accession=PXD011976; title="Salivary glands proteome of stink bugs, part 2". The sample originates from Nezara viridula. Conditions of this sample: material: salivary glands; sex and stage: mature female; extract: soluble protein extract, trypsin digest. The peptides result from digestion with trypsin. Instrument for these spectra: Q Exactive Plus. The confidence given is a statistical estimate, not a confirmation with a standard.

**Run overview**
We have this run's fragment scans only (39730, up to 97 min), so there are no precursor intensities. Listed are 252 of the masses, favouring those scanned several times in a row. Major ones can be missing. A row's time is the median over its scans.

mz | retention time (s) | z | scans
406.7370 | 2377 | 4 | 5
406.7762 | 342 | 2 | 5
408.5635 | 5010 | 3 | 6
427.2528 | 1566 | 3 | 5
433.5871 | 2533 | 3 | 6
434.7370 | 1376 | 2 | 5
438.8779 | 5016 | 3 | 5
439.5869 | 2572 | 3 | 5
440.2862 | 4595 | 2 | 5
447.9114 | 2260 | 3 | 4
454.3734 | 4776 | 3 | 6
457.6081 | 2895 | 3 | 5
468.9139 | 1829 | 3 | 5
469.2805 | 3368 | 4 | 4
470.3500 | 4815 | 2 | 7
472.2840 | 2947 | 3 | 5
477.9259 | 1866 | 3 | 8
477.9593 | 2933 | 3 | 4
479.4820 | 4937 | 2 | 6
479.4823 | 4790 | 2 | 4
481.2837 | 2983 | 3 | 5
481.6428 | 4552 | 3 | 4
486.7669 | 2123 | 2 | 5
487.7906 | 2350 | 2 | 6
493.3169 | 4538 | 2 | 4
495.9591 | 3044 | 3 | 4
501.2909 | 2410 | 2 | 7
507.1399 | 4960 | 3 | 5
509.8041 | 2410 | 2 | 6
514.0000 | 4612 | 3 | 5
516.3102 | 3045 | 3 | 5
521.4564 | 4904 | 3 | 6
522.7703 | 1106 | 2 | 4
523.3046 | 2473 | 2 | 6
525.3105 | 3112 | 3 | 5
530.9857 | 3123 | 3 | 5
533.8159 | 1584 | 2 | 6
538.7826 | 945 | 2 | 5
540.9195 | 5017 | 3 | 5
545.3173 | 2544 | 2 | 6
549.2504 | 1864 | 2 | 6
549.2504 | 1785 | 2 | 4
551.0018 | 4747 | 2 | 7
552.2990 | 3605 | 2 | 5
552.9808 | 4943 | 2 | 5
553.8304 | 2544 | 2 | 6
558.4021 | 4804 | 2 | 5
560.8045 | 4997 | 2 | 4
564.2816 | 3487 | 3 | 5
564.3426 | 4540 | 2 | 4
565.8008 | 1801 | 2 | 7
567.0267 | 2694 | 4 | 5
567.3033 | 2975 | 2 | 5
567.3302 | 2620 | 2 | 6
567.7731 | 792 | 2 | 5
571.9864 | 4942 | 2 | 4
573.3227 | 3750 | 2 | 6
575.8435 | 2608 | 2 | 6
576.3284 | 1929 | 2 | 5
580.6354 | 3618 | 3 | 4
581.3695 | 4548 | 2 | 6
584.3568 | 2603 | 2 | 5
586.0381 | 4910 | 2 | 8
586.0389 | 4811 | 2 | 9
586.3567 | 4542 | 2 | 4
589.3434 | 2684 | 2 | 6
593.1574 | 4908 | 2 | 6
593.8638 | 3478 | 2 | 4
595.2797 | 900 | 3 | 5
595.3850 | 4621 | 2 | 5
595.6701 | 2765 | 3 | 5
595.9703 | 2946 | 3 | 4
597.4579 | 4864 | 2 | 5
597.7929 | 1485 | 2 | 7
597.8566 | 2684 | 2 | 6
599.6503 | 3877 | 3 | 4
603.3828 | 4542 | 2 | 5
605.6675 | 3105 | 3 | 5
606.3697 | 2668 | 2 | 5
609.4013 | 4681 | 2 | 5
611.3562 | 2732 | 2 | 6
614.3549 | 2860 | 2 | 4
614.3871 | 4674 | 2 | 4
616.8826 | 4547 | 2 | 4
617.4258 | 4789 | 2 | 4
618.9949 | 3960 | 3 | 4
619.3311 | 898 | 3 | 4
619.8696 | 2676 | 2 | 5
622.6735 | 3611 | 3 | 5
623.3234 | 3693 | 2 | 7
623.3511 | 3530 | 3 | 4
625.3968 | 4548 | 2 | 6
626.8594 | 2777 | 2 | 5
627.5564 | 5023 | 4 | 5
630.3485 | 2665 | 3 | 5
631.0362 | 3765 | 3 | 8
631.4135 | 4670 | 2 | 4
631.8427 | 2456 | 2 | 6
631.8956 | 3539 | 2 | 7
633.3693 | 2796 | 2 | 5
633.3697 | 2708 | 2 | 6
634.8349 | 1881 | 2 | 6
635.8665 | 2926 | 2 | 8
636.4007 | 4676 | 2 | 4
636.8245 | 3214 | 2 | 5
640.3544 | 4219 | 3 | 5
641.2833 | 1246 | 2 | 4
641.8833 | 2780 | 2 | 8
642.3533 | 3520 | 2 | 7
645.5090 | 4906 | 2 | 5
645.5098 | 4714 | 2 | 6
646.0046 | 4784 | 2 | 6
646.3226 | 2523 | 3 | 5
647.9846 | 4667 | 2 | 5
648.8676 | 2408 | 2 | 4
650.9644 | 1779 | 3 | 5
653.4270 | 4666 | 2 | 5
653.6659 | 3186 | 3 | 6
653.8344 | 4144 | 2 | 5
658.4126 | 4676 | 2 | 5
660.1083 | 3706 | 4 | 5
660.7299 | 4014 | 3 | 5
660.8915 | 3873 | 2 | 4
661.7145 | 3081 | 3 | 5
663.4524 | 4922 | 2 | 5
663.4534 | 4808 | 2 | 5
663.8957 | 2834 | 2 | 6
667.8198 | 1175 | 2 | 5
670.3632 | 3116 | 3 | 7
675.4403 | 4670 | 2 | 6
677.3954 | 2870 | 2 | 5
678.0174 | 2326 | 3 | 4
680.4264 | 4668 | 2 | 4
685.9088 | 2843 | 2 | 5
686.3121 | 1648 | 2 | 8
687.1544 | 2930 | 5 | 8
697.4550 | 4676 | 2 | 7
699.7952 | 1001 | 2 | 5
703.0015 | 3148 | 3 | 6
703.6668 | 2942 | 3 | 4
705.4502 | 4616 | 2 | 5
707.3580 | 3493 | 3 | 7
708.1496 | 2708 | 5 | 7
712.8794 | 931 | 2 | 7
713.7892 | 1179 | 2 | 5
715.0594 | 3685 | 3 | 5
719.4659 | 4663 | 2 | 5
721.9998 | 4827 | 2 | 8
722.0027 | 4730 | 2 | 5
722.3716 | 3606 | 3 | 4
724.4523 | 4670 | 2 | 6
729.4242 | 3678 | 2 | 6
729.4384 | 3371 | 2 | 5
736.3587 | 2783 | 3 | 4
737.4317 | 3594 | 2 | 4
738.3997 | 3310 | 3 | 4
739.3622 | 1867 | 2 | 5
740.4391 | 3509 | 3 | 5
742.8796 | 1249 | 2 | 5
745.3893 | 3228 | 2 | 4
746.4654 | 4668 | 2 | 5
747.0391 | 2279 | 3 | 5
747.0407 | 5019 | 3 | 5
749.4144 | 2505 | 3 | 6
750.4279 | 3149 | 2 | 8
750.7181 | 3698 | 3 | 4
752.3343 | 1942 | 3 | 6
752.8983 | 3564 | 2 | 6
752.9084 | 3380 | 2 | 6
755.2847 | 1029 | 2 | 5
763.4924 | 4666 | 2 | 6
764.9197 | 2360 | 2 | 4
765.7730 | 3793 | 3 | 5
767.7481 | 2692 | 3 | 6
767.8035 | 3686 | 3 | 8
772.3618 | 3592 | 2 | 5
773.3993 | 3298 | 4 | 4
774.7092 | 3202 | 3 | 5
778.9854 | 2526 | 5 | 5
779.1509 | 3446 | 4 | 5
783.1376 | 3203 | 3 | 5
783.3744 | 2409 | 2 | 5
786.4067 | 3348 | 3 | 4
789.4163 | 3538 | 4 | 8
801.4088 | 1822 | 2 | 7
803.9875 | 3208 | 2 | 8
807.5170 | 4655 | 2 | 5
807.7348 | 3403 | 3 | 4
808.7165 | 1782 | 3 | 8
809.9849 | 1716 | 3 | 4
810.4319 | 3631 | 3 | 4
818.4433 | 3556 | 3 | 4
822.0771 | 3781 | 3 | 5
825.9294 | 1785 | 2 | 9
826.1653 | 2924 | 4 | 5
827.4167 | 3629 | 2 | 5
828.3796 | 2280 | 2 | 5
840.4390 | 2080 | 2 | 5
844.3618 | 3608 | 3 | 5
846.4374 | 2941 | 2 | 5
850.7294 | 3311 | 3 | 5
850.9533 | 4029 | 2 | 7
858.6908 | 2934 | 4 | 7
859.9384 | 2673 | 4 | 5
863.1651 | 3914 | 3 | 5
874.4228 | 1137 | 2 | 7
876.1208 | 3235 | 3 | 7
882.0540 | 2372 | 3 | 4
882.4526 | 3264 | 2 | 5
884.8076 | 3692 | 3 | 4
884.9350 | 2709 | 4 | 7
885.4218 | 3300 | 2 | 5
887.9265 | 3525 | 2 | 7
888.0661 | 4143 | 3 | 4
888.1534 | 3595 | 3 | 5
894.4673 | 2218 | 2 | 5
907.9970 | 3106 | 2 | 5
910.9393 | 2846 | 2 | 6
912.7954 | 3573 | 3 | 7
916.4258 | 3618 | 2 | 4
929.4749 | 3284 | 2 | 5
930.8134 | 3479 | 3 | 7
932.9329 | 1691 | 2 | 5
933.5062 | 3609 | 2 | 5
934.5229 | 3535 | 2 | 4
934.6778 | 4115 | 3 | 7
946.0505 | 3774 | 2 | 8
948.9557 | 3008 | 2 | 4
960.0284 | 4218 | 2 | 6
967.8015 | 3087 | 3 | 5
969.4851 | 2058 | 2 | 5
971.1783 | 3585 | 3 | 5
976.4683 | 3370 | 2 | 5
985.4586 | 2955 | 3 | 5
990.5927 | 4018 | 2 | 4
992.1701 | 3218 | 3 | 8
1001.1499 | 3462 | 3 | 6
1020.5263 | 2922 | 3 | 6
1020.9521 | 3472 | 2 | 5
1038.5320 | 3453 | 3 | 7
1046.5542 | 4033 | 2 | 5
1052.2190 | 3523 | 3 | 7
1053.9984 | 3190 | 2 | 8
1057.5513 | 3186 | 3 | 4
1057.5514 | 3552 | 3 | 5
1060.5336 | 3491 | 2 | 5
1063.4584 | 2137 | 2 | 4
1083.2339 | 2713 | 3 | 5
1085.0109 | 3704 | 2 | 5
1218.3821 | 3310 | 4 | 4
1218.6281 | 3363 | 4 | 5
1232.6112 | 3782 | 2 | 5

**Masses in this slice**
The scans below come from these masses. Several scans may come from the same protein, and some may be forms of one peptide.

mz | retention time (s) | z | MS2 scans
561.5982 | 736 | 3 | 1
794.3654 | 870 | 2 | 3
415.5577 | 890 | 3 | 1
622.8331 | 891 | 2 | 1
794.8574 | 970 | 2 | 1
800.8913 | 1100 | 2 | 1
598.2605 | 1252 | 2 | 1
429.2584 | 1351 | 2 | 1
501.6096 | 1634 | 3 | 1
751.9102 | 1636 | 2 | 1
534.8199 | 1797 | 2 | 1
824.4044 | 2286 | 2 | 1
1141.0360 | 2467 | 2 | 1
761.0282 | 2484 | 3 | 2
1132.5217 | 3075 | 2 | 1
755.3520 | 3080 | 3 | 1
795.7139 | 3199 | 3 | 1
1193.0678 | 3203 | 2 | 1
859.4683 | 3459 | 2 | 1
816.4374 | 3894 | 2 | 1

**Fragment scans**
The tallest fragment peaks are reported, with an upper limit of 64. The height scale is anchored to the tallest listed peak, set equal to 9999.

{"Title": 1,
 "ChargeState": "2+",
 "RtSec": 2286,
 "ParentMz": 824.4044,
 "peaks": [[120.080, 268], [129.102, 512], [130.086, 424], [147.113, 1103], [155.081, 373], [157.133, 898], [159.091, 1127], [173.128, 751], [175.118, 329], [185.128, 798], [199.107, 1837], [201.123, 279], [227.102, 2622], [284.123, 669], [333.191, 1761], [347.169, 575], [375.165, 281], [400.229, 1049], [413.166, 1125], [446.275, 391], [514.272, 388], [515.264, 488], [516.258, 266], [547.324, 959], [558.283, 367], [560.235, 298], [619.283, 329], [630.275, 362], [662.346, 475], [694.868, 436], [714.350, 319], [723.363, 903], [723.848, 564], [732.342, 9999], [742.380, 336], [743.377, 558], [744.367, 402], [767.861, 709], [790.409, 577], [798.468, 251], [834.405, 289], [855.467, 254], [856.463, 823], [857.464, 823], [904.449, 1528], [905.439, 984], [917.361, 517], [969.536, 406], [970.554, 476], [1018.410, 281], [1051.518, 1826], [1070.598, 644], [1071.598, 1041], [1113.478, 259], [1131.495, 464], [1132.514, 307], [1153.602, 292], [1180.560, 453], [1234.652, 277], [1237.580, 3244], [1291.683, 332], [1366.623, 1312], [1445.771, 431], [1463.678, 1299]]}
Ions assigned:
ion	m/z
imm. F	120.080
y1-H2O	129.102
y1-NH3	130.086
y1	147.113
a2	157.133
imm. W	159.091
b2	185.128
int(PE-CO)	199.107
int(PE)	227.102
int(PEG)	284.123
y2	333.191
int(PEGE)	413.166
y3	446.275
y4	547.324
int(PEGEF)	560.235
y5	662.346
y12++	732.342
y13++	767.861
y6	790.409
y7	904.449
y8	1051.518
y9	1180.560
y10	1237.580
y11	1366.623
y12	1463.678
Rank 1: IAPEGEFNQDTLWK (prob. 99%)

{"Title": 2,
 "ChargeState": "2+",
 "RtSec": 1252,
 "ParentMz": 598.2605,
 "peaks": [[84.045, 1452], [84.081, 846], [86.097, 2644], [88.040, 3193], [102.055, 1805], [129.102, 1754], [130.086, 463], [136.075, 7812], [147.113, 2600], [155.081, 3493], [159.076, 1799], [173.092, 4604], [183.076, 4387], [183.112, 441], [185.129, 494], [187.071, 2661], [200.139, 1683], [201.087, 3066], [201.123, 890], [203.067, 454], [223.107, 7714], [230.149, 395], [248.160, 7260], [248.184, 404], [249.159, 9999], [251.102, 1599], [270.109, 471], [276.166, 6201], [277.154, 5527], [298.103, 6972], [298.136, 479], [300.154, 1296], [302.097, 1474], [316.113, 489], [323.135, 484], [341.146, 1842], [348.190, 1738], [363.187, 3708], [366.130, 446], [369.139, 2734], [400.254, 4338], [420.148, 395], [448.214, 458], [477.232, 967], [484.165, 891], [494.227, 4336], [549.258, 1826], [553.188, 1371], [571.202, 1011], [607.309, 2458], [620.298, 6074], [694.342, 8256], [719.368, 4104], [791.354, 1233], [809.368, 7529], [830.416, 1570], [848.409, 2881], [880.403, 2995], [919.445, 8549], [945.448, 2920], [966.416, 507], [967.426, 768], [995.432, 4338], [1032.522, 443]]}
Ions assigned:
ion	m/z
imm. E-H2O	84.045
imm. K-NH3	84.081
imm. L/I	86.097
imm. D	88.040
a1	102.055
y1-H2O	129.102
y1-NH3	130.086
y1	147.113
int(AD-CO)	159.076
a2	173.092
b2-H2O	183.076
int(SL-H2O)	183.112
int(AD)	187.071
b2	201.087
int(SL)	201.123
int(DS)	203.067
y2-H2O	230.149
y2	248.160
b3-H2O	298.103
int(DAD)	302.097
b3	316.113
y3	363.187
b4-H2O	369.139
b5-H2O	484.165
y4	494.227
b6-H2O	571.202
y5	607.309
y6	694.342
y7-H2O	791.354
y7	809.368
y8	880.403
y9	995.432
Rank 1: EADADSLMDTK (prob. 99%)
Probably mixed in: YLAEVATGDTR (2+, m/z 598.30): y2 276.166, b2 277.154, b3 348.190, y4 448.214, b4 477.232, y5 549.258, y6 620.298, y7 719.368, y8 848.409, y9 919.445

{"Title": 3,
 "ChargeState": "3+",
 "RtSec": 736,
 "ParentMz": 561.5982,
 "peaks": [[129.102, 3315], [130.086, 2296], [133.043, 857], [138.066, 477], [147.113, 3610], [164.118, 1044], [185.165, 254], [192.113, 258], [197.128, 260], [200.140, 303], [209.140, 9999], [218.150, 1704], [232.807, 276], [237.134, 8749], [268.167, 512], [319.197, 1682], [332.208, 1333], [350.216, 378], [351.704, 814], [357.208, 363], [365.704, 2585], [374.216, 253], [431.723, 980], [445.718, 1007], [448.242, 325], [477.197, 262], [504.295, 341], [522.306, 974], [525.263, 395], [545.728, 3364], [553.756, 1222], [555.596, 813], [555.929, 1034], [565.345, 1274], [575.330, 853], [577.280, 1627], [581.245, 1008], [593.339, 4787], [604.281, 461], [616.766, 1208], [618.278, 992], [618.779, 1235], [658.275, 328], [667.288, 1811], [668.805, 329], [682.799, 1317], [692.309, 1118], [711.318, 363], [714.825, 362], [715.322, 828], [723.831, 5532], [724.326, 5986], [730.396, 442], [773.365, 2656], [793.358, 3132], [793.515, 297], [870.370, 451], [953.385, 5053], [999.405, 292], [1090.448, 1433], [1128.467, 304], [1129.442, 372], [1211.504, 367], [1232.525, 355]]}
Ions assigned: no ion series assigned
Rank 1: no confident match

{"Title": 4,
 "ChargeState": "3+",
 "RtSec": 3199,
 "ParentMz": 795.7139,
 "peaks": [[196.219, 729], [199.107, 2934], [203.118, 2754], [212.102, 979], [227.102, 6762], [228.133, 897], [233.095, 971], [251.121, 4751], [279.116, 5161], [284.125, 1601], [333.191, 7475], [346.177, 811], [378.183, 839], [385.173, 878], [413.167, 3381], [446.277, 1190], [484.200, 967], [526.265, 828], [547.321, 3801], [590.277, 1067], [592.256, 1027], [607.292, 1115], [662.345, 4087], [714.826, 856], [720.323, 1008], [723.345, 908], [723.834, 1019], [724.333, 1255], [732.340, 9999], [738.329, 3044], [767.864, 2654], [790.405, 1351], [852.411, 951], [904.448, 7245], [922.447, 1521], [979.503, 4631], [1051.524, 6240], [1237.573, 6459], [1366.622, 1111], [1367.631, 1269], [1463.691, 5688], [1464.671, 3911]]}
Compared with scan 1, the neutral mass is about 737.33 Da heavier. The peaks in common include scan 1's y5, y6, y7, y8, y10, y11, y12++ and y13++. Shifted by that mass: that scan's b2 to 922.447 (b8 here).
Ions assigned:
ion	m/z
int(PE-CO)	199.107
int(PE)	227.102
int(VQ)	228.133
int(TM)	233.095
a2	251.121
b2	279.116
int(PEG)	284.125
y2	333.191
int(TMI)	346.177
b3	378.183
int(PEGE)	413.167
y3	446.277
y8++	526.265
y4	547.321
b5	607.292
y5	662.345
b6-H2O	720.323
y12-NH3++	723.834
y12-NH3++ M+1	724.333
y12++	732.340
b6	738.329
y13++	767.864
y6	790.405
y7	904.448
b8	922.447
y8	1051.524
y10	1237.573
y11	1366.622
y11 M+1	1367.631
Rank 1: FMVQTMIAPEGEFNQDTLWK (prob. 99%)

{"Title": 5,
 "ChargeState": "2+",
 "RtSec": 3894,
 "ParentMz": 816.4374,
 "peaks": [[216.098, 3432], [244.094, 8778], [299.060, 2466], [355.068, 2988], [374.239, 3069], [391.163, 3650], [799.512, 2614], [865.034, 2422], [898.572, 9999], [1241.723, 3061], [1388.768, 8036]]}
Ions assigned:
ion	m/z
a2	216.098
b2	244.094
y3	374.239
b3	391.163
y7	799.512
y8	898.572
y11	1241.723
y12	1388.768
Rank 1: NEFDEVVQALINIK (prob. 90%)

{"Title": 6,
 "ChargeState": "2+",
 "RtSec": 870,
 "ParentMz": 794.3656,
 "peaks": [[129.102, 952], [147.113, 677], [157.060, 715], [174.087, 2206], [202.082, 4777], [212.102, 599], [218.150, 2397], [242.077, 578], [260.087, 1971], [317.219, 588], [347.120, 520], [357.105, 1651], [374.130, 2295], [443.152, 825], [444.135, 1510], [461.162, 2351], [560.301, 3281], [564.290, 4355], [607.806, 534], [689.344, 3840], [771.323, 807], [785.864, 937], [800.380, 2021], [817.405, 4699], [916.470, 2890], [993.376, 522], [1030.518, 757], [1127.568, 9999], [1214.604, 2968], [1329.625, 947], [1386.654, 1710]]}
Ions assigned:
ion	m/z
y1-H2O	129.102
y1	147.113
a2	174.087
b2	202.082
int(PN)	212.102
y2	218.150
b3-NH3	242.077
int(SGD)	260.087
y3	317.219
int(SGDS)	347.120
b4-NH3	357.105
b4	374.130
b5-H2O	443.152
b5-NH3	444.135
b5	461.162
y6	560.301
y11++	564.290
y12++	607.806
y7	689.344
b8	771.323
parent-NH3++	785.864
y8-NH3	800.380
y8	817.405
y9	916.470
y10	1030.518
y11	1127.568
y12	1214.604
y13	1329.625
y14	1386.654
Rank 1: NSGDSPNVQEGGEVAK (prob. 99%)

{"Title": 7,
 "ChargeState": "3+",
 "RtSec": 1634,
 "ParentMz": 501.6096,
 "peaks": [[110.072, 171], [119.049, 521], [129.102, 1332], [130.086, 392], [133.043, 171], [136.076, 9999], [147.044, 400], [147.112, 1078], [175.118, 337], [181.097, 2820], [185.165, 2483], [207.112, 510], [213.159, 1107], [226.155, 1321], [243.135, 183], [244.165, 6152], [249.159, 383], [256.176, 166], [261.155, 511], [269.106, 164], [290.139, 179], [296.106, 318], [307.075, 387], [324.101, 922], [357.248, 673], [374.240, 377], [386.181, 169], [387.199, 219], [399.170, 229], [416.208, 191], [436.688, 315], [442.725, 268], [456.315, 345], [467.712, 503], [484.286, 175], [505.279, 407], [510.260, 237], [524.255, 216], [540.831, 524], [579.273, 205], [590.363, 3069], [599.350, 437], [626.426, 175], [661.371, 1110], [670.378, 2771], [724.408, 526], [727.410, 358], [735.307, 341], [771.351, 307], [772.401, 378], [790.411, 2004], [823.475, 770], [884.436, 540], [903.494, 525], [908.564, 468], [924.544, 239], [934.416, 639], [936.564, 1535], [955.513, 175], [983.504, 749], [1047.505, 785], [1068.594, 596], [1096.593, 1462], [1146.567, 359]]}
Ions assigned:
ion	m/z
y1-H2O	129.102
y1-NH3	130.086
imm. C(cam)	133.043
imm. Y	136.076
y1	147.112
int(IV-CO)	185.165
int(IV)	213.159
y2-H2O	226.155
y2	244.165
int(VR)	256.176
b4++	290.139
a2	296.106
b2	324.101
y3	357.248
int(C(+57.02)VR)	416.208
y4	456.315
b8++	467.712
b9++	524.255
y10++	540.831
b4	579.273
y11++	590.363
y6	626.426
y12-H2O++	661.371
y12++	670.378
y9	924.544
b8	934.416
b9	1047.505
b10	1146.567
Rank 1: YC(+57.02)VRPNSGIVLPK (prob. 99%)

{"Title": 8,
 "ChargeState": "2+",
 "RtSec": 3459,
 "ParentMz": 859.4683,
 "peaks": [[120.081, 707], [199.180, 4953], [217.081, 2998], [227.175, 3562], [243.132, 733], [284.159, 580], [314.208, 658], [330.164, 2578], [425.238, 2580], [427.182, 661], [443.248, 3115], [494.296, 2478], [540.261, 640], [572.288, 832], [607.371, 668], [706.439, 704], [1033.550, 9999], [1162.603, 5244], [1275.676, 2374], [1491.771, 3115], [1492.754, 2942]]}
Ions assigned:
ion	m/z
imm. F	120.081
a2	199.180
int(SE)	217.081
b2	227.175
int(EI)	243.132
b3	314.208
int(LSE)	330.164
b4-H2O	425.238
int(PDDV)	427.182
b4	443.248
y4	494.296
int(PDDVI)	540.261
y5	607.371
y6	706.439
y9	1033.550
y10	1162.603
y11	1275.676
y13	1491.771
Rank 1: LLSEIEPDDVISFLK (prob. 99%)

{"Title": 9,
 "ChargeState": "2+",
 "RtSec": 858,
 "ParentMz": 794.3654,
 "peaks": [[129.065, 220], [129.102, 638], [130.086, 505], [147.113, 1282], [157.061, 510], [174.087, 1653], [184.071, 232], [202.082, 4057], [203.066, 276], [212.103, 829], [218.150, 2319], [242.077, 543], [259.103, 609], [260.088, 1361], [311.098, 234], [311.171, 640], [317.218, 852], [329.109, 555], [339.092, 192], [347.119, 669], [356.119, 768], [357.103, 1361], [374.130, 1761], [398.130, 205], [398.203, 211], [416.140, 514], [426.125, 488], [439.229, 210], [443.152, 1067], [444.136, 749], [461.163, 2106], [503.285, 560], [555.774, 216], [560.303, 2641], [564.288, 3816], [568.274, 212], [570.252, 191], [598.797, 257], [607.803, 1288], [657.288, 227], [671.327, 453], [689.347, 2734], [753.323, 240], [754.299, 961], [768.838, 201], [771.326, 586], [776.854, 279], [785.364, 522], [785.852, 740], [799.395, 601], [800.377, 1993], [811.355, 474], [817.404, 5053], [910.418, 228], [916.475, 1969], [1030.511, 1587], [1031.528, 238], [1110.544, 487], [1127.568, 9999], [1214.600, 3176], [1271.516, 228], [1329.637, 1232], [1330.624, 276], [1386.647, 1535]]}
The same precursor as scan 6 and at about the same time. Shared peaks include scan 6's y9, y10, y11, y11++, y12, y12++, y13 and y14.
Ions assigned:
ion	m/z
y1-H2O	129.102
y1-NH3	130.086
y1	147.113
a2	174.087
b2-H2O	184.071
b2	202.082
int(DS)	203.066
int(PN)	212.103
y2	218.150
b3-NH3	242.077
b3	259.103
int(SGD)	260.088
int(PNV)	311.171
y3	317.218
int(SGDS)	347.119
b4-H2O	356.119
b4-NH3	357.103
b4	374.130
int(SPNV)	398.203
int(PNVQ)	439.229
b5-H2O	443.152
b5-NH3	444.136
b5	461.163
y5	503.285
y11-NH3++	555.774
y6	560.303
y11++	564.288
int(PNVQE)	568.274
y12-H2O++	598.797
y12++	607.803
y7	689.347
b8-NH3	754.299
b8	771.326
parent-H2O++	785.364
parent-NH3++	785.852
y8-H2O	799.395
y8-NH3	800.377
y8	817.404
y9	916.475
y10	1030.511
y11-NH3	1110.544
y11	1127.568
y12	1214.600
b13	1271.516
y13	1329.637
y14	1386.647
Rank 1: NSGDSPNVQEGGEVAK (prob. 99%)

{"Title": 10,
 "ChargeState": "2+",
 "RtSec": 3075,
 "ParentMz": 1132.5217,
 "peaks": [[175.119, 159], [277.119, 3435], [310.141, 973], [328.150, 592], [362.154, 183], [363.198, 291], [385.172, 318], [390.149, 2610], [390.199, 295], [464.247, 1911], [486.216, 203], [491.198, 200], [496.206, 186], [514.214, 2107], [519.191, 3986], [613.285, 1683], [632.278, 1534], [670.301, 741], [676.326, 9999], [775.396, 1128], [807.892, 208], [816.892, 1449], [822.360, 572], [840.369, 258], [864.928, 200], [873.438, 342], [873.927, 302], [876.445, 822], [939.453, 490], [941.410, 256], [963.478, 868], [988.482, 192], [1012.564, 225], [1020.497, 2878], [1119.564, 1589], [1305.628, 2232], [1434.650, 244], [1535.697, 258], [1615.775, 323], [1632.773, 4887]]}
Ions assigned:
ion	m/z
y1	175.119
int(FE)	277.119
int(PTE-H2O)	310.141
int(PTE)	328.150
a3	362.154
y3	363.198
int(PTEG)	385.172
b3	390.149
y4	464.247
a4	491.198
int(PTEGE)	514.214
b4	519.191
int(PTEGEV)	613.285
b5	632.278
y6	676.326
y7	775.396
y16-H2O++	807.892
y16++	816.892
y17-NH3++	864.928
y17++	873.438
y8	876.445
b8-H2O	941.410
y9	963.478
y10	1020.497
y11	1119.564
y13	1305.628
y16	1632.773
Rank 1: C(+39.99)VFELPTEGEVGSTVPDTSTR (prob. 70%)

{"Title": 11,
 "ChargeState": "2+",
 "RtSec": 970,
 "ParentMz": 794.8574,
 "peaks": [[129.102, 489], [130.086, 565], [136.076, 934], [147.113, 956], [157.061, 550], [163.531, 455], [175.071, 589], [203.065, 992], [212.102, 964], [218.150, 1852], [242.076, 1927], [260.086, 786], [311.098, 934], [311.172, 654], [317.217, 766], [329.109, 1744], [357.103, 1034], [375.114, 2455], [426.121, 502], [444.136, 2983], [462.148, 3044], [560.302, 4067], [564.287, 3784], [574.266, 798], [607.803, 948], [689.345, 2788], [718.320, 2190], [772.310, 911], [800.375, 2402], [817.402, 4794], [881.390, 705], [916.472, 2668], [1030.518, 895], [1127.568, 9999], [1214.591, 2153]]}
Compared with scan 6, the neutral mass is about 0.98 Da heavier. Shared peaks include scan 6's y7, y8, y9, y10, y11, y11++, y12 and y12++. Shifted by that mass: scan 6's b2 to 203.065, b4 to 375.114, b5 to 462.148, b8 to 772.310.
Ions assigned:
ion	m/z
y1-H2O	129.102
y1-NH3	130.086
y1	147.113
a2	175.071
b2	203.065
int(PN)	212.102
y2	218.150
b3-H2O	242.076
b3	260.086
int(PNV)	311.172
y3	317.217
b4-H2O	357.103
b4	375.114
b5-H2O	444.136
b5	462.148
y6	560.302
y11++	564.287
y12++	607.803
y7	689.345
b8	772.310
y8-NH3	800.375
y8	817.402
y9	916.472
y10	1030.518
y11	1127.568
y12	1214.591
Rank 1: N(+0.98)SGDSPNVQEGGEVAK (prob. 99%)

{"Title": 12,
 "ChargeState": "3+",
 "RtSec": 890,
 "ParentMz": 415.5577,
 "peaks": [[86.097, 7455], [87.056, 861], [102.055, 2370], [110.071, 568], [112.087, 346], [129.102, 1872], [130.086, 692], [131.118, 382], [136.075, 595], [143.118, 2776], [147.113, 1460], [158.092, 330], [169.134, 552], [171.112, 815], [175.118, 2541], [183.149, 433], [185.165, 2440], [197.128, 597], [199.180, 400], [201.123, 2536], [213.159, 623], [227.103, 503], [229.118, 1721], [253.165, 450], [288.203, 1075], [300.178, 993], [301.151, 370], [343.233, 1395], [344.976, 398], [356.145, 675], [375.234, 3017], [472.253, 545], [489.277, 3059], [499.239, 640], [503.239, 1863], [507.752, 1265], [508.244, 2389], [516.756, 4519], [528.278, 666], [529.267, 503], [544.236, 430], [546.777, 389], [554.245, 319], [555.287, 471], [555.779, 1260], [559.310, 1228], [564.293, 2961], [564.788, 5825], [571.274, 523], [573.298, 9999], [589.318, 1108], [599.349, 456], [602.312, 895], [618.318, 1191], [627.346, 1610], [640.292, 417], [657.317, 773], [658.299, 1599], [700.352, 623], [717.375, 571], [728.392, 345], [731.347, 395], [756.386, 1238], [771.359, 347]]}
Ions assigned:
ion	m/z
imm. L/I	86.097
imm. N	87.056
imm. E	102.055
imm. R-NH3	112.087
y1-NH3	158.092
y1	175.118
a2	185.165
int(SL)	201.123
b2	213.159
y2	288.203
y5-NH3++	301.151
y3	375.234
y4-NH3	472.253
y4	489.277
y8-H2O++	507.752
y8-NH3++	508.244
y8++	516.756
int(LREE)	528.278
int(REEE)	544.236
y9-H2O++	564.293
y9-NH3++	564.788
y9++	573.298
a5	599.349
y5	618.318
b5	627.346
a6	728.392
b6	756.386
Rank 1: VLREEENSLR (prob. 99%)

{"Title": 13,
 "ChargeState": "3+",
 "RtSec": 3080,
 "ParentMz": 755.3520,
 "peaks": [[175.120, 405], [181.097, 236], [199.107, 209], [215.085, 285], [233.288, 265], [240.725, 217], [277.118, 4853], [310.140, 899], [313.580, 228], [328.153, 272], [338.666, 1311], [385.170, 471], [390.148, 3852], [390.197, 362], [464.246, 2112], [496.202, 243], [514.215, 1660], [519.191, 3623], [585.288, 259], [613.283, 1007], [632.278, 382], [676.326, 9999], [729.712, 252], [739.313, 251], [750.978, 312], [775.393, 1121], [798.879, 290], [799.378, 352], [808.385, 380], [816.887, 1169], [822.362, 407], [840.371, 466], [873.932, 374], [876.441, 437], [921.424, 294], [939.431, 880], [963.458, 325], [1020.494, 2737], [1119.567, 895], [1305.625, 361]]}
Ions assigned:
ion	m/z
y1	175.120
int(PT-H2O)	181.097
int(PT)	199.107
a2	215.085
int(FE)	277.118
y6++	338.666
int(PTEG)	385.170
b3	390.148
y4	464.246
int(PTEGE)	514.215
b4	519.191
int(PTEGEV)	613.283
b5	632.278
y6	676.326
y7	775.393
y16-NH3++	808.385
y16++	816.887
y8	876.441
y10	1020.494
y11	1119.567
y13	1305.625
Rank 1: C(+39.99)VFELPTEGEVGSTVPDTSTR (prob. 70%)

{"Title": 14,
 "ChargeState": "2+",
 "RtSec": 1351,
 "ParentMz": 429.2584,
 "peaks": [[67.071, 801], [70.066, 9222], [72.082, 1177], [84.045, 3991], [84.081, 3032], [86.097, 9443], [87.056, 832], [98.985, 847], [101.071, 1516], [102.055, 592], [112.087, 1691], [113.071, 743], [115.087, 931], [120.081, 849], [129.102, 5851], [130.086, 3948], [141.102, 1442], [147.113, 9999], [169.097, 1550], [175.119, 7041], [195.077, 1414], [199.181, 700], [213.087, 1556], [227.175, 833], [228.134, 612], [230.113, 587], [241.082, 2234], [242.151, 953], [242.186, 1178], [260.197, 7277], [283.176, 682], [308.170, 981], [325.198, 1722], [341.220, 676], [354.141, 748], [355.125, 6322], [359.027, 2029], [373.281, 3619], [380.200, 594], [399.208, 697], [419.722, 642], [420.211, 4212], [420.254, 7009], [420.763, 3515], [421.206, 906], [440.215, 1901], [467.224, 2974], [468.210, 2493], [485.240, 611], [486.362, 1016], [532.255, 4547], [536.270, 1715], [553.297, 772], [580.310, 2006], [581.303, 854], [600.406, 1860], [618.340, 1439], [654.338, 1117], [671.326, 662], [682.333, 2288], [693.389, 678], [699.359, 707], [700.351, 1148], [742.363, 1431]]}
Ions assigned:
ion	m/z
imm. E-H2O	84.045
imm. K-NH3	84.081
imm. L/I	86.097
imm. N	87.056
a1	101.071
imm. E	102.055
y1-H2O	129.102
y1-NH3	130.086
y1	147.113
int(LI-CO)	199.181
int(LI)	227.175
int(NL)	228.134
a2	230.113
b2-NH3	241.082
y2-H2O	242.186
y2	260.197
int(NLI)	341.220
b3-H2O	354.141
b3-NH3	355.125
y3	373.281
parent-H2O++	420.254
b4-H2O	467.224
b4-NH3	468.210
b4	485.240
y4	486.362
b5-H2O	580.310
y5	600.406
b6-H2O	693.389
Rank 1: QENLILK (prob. 98%)

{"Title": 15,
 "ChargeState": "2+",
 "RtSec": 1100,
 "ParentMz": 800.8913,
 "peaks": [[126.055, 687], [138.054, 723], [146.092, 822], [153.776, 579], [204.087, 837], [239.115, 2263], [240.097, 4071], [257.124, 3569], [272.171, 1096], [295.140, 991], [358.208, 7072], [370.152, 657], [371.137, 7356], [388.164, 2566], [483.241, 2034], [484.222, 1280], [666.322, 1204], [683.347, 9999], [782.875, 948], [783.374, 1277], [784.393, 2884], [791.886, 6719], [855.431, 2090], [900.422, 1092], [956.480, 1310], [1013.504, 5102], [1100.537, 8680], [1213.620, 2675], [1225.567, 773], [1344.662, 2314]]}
Ions assigned:
ion	m/z
b2-H2O	239.115
b2-NH3	240.097
b2	257.124
y4	358.208
b3-H2O	370.152
b3-NH3	371.137
b3	388.164
b4-H2O	483.241
b4-NH3	484.222
y7-NH3	666.322
y7	683.347
y8	784.393
parent-H2O++	791.886
y9	855.431
b9-H2O	900.422
y10	956.480
y11	1013.504
y12	1100.537
y13	1213.620
b12-H2O	1225.567
y14	1344.662
Rank 1: QQMLSGTATPNNPGGK (prob. 99%)

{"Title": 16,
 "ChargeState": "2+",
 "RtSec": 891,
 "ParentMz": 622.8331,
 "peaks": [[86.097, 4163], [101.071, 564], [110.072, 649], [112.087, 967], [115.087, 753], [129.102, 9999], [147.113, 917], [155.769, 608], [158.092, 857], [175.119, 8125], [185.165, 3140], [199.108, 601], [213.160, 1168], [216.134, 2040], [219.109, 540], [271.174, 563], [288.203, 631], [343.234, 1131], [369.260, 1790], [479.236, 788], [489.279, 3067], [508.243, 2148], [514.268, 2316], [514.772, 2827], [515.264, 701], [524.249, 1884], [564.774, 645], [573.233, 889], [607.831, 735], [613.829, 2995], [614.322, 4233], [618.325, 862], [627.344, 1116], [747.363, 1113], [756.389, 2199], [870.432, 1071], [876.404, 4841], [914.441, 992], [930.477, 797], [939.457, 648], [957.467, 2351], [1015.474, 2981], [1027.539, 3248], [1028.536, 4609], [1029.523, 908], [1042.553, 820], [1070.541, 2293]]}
The same neutral mass as scan 12, at another charge and at about the same time. The peaks in common include scan 12's b2, b5, b6, y1, y2, y4 and y5.
Ions assigned:
ion	m/z
imm. L/I	86.097
imm. R-NH3	112.087
y1-NH3	158.092
y1	175.119
a2	185.165
b2	213.160
y2-NH3	271.174
y2	288.203
b3	369.260
b8++	479.236
y4	489.279
y8-NH3++	508.243
parent-H2O++	613.829
parent-NH3++	614.322
y5	618.325
b5	627.344
y6	747.363
b6	756.389
b7	870.432
y7	876.404
b8-H2O	939.457
b8	957.467
y8-NH3	1015.474
a9	1042.553
b9	1070.541
Rank 1: VLREEENSLR (prob. 99%)

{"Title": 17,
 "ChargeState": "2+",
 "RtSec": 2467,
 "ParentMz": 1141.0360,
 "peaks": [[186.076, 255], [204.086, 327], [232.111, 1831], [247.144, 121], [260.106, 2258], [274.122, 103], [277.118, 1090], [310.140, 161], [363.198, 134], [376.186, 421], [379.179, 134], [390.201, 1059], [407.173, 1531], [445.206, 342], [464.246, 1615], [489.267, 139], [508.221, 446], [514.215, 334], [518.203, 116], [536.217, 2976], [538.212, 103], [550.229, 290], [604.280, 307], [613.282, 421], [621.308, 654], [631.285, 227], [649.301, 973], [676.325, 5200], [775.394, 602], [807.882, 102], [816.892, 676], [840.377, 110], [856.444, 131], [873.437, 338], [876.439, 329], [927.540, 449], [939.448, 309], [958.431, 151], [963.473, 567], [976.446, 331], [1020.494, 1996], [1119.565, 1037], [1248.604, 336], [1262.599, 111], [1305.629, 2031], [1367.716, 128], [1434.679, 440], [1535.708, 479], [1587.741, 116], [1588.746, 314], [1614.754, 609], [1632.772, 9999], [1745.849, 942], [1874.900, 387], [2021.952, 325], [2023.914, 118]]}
Ions assigned:
ion	m/z
a2	232.111
int(VF)	247.144
b2	260.106
int(FE)	277.118
y3	363.198
int(VFE)	376.186
a3	379.179
int(FEL)	390.201
b3	407.173
y4	464.246
int(VFEL)	489.267
a4	508.221
int(PTEGE)	514.215
b4-H2O	518.203
b4	536.217
int(PTEGEV)	613.282
a5	621.308
b5-H2O	631.285
b5	649.301
y6	676.325
y7	775.394
y16-H2O++	807.882
y16++	816.892
y17++	873.437
y8	876.439
b8-H2O	958.431
y9	963.473
b8	976.446
y10	1020.494
y11	1119.565
y12	1248.604
y13	1305.629
y14	1434.679
y15	1535.708
b15-H2O	1587.741
y16-H2O	1614.754
y16	1632.772
y17	1745.849
y18	1874.900
y19	2021.952
Rank 1: C(+57.02)VFELPTEGEVGSTVPDTSTR (prob. 99%)

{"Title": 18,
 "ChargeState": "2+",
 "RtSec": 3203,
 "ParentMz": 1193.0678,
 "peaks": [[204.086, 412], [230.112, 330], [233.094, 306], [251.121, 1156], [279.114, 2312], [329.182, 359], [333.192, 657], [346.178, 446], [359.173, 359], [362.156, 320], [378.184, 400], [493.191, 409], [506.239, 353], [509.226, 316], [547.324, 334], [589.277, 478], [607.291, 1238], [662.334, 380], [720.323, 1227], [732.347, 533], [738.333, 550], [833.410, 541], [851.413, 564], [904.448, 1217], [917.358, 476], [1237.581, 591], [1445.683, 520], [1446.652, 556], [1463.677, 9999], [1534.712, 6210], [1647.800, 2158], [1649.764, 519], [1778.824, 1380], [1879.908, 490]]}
Same neutral mass as scan 4, at another charge and at about the same time. The peaks in common include scan 4's b3, b5, b6, y2, y4, y7, y10 and y12++.
Ions assigned:
ion	m/z
int(QT)	230.112
int(TM)	233.094
a2	251.121
b2	279.114
int(VQT)	329.182
y2	333.192
int(TMI)	346.178
int(MVQ)	359.173
b3	378.184
b4	506.239
y4	547.324
b5-H2O	589.277
b5	607.291
b6-H2O	720.323
y12++	732.347
b6	738.333
b7-H2O	833.410
b7	851.413
y7	904.448
y10	1237.581
y12-H2O	1445.683
y12-NH3	1446.652
y12	1463.677
y13	1534.712
y14	1647.800
y15	1778.824
y16	1879.908
Rank 1: FMVQTMIAPEGEFNQDTLWK (prob. 99%)

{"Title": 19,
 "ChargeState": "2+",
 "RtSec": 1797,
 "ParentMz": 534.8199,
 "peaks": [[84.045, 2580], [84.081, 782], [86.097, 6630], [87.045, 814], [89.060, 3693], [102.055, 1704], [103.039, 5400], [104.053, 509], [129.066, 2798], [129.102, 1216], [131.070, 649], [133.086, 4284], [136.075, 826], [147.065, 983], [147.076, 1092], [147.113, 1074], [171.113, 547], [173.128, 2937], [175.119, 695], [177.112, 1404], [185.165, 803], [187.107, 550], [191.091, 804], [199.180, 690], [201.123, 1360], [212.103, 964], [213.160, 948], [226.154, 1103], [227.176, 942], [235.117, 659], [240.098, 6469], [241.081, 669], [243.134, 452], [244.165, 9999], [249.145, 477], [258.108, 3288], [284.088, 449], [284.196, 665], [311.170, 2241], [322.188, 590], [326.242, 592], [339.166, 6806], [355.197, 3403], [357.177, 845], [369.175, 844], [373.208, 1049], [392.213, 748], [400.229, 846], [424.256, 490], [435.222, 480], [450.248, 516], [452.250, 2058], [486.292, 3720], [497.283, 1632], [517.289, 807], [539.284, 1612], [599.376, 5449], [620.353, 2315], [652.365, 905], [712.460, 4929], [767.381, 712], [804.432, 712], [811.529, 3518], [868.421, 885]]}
Ions assigned:
ion	m/z
imm. E-H2O	84.045
imm. K-NH3	84.081
imm. L/I	86.097
a1	102.055
y1-H2O	129.102
y1	147.113
int(VL-CO)	185.165
int(LI-CO)	199.180
int(VL)	213.160
y2-H2O	226.154
int(LI)	227.176
b2-H2O	240.098
b2-NH3	241.081
int(IE)	243.134
y2	244.165
b2	258.108
int(VLI)	326.242
b3-H2O	339.166
y3-H2O	355.197
b3	357.177
y3	373.208
b4-H2O	452.250
y4	486.292
y5	599.376
y6	712.460
y7	811.529
Rank 1: EQVLIIEPK (prob. 99%)

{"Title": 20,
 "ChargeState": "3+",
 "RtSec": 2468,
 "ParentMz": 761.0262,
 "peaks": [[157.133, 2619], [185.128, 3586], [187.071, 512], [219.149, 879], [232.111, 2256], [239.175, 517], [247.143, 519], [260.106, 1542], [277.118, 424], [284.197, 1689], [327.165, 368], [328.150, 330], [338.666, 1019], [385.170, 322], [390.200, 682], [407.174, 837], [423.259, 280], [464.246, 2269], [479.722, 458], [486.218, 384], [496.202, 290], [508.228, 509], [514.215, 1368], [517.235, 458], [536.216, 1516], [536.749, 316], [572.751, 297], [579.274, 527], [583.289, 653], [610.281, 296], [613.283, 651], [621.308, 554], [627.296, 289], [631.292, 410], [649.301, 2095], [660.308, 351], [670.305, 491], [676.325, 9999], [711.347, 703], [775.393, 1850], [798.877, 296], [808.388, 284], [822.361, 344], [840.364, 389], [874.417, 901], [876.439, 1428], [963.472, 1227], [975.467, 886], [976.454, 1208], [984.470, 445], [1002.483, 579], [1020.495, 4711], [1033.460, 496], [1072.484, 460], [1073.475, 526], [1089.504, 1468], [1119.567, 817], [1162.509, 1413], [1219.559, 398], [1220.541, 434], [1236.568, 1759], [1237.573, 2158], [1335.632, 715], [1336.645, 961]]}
The same neutral mass as scan 17, in a different charge state and at about the same time. The peaks in common include that scan's b5, y4, y6, y7, y8, y9, y10 and y11.
Ions assigned:
ion	m/z
int(EG)	187.071
int(VF-CO)	219.149
a2	232.111
int(VF)	247.143
b2	260.106
int(FE)	277.118
int(PTE)	328.150
y6++	338.666
int(PTEG)	385.170
int(FEL)	390.200
b3	407.174
y4	464.246
int(PTEGE)	514.215
b4	536.216
y5	579.274
int(PTEGEV)	613.283
a5	621.308
b5-H2O	631.292
b5	649.301
y6	676.325
y7	775.393
y8	876.439
y9	963.472
y10-H2O	1002.483
y10	1020.495
b9	1033.460
y11	1119.567
b10	1162.509
Rank 1: C(+57.02)VFELPTEGEVGSTVPDTSTR (prob. 99%)

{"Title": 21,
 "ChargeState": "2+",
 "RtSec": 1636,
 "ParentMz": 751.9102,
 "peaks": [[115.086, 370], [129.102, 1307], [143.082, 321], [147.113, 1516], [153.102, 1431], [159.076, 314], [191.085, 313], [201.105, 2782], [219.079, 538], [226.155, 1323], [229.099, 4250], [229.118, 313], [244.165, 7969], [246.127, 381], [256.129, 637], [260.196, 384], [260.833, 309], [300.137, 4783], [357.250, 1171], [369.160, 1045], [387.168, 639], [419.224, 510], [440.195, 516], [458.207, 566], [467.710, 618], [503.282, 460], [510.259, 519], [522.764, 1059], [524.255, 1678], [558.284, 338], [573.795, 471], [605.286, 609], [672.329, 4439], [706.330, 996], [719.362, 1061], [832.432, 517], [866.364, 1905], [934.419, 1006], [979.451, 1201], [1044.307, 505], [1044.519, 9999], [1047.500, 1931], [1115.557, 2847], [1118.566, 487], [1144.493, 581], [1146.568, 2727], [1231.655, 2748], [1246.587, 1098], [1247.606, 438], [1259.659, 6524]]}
The same neutral mass as scan 7, in a different charge state and at about the same time. Recurring here: that scan's b8, b8++, b9, b9++, b10, y1, y2 and y3.
Ions assigned:
ion	m/z
y1-H2O	129.102
y1	147.113
y2-H2O	226.155
y2	244.165
y3	357.250
b6-NH3++	387.168
b8++	467.710
b9++	524.255
b10++	573.795
b8	934.419
b9	1047.500
b10	1146.568
a11	1231.655
b11	1259.659
Rank 1: YC(+57.02)VRPNSGIVLPK (prob. 90%)

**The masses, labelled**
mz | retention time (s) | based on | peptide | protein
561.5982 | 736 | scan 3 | not assigned | -
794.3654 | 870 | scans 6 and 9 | NSGDSPNVQEGGEVAK | MSP domain-containing protein (A0A9P0GWH2)
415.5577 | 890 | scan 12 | VLREEENSLR | MSP domain-containing protein (A0A9P0GWH2)
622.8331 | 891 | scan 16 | VLREEENSLR | MSP domain-containing protein (A0A9P0GWH2)
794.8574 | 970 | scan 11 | N(+0.98)SGDSPNVQEGGEVAK | MSP domain-containing protein (A0A9P0GWH2)
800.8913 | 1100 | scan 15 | QQMLSGTATPNNPGGK | Nardilysin (A0A9P0HFX9)
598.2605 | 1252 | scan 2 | EADADSLMDTK | MSP domain-containing protein (A0A9P0GWH2)
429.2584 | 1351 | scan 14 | QENLILK | MSP domain-containing protein (A0A9P0GWH2)
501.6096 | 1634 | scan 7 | YC(+57.02)VRPNSGIVLPK | MSP domain-containing protein (A0A9P0GWH2)
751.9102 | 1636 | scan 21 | YC(+57.02)VRPNSGIVLPK | MSP domain-containing protein (A0A9P0GWH2)
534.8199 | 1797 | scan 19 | EQVLIIEPK | MSP domain-containing protein (A0A9P0GWH2)
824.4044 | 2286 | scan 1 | IAPEGEFNQDTLWK | MSP domain-containing protein (A0A9P0GWH2)
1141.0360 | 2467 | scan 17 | C(+57.02)VFELPTEGEVGSTVPDTSTR | MSP domain-containing protein (A0A9P0GWH2)
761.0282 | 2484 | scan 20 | C(+57.02)VFELPTEGEVGSTVPDTSTR | MSP domain-containing protein (A0A9P0GWH2)
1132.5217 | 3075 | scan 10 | C(+39.99)VFELPTEGEVGSTVPDTSTR (uncertain) | MSP domain-containing protein (A0A9P0GWH2), if the peptide is right
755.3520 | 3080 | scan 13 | C(+39.99)VFELPTEGEVGSTVPDTSTR (uncertain) | MSP domain-containing protein (A0A9P0GWH2), if the peptide is right
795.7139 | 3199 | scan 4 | FMVQTMIAPEGEFNQDTLWK | MSP domain-containing protein (A0A9P0GWH2)
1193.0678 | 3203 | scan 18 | FMVQTMIAPEGEFNQDTLWK | MSP domain-containing protein (A0A9P0GWH2)
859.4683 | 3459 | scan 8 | LLSEIEPDDVISFLK | Nardilysin (A0A9P0HFX9)
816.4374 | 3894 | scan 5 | NEFDEVVQALINIK | Nardilysin (A0A9P0HFX9)

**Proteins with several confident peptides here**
- Scans 1, 2, 4, 6, 7, 9, 11, 12, 14, 16, 17, 18, 19, 20 and 21: 9 peptides of MSP domain-containing protein (NEZAVI_LOCUS1625, A0A9P0GWH2). These scans cover residues 5-13, 52-64, 88-118, 121-141, 146-161 and 167-183 of its 233 residues. Scans 10 and 13 may belong here too.
- Scans 5, 8 and 15: 3 peptides of Nardilysin (NEZAVI_LOCUS10037, A0A9P0HFX9). These scans cover residues 336-351, 1022-1035 and 1069-1083 of its 1196 residues.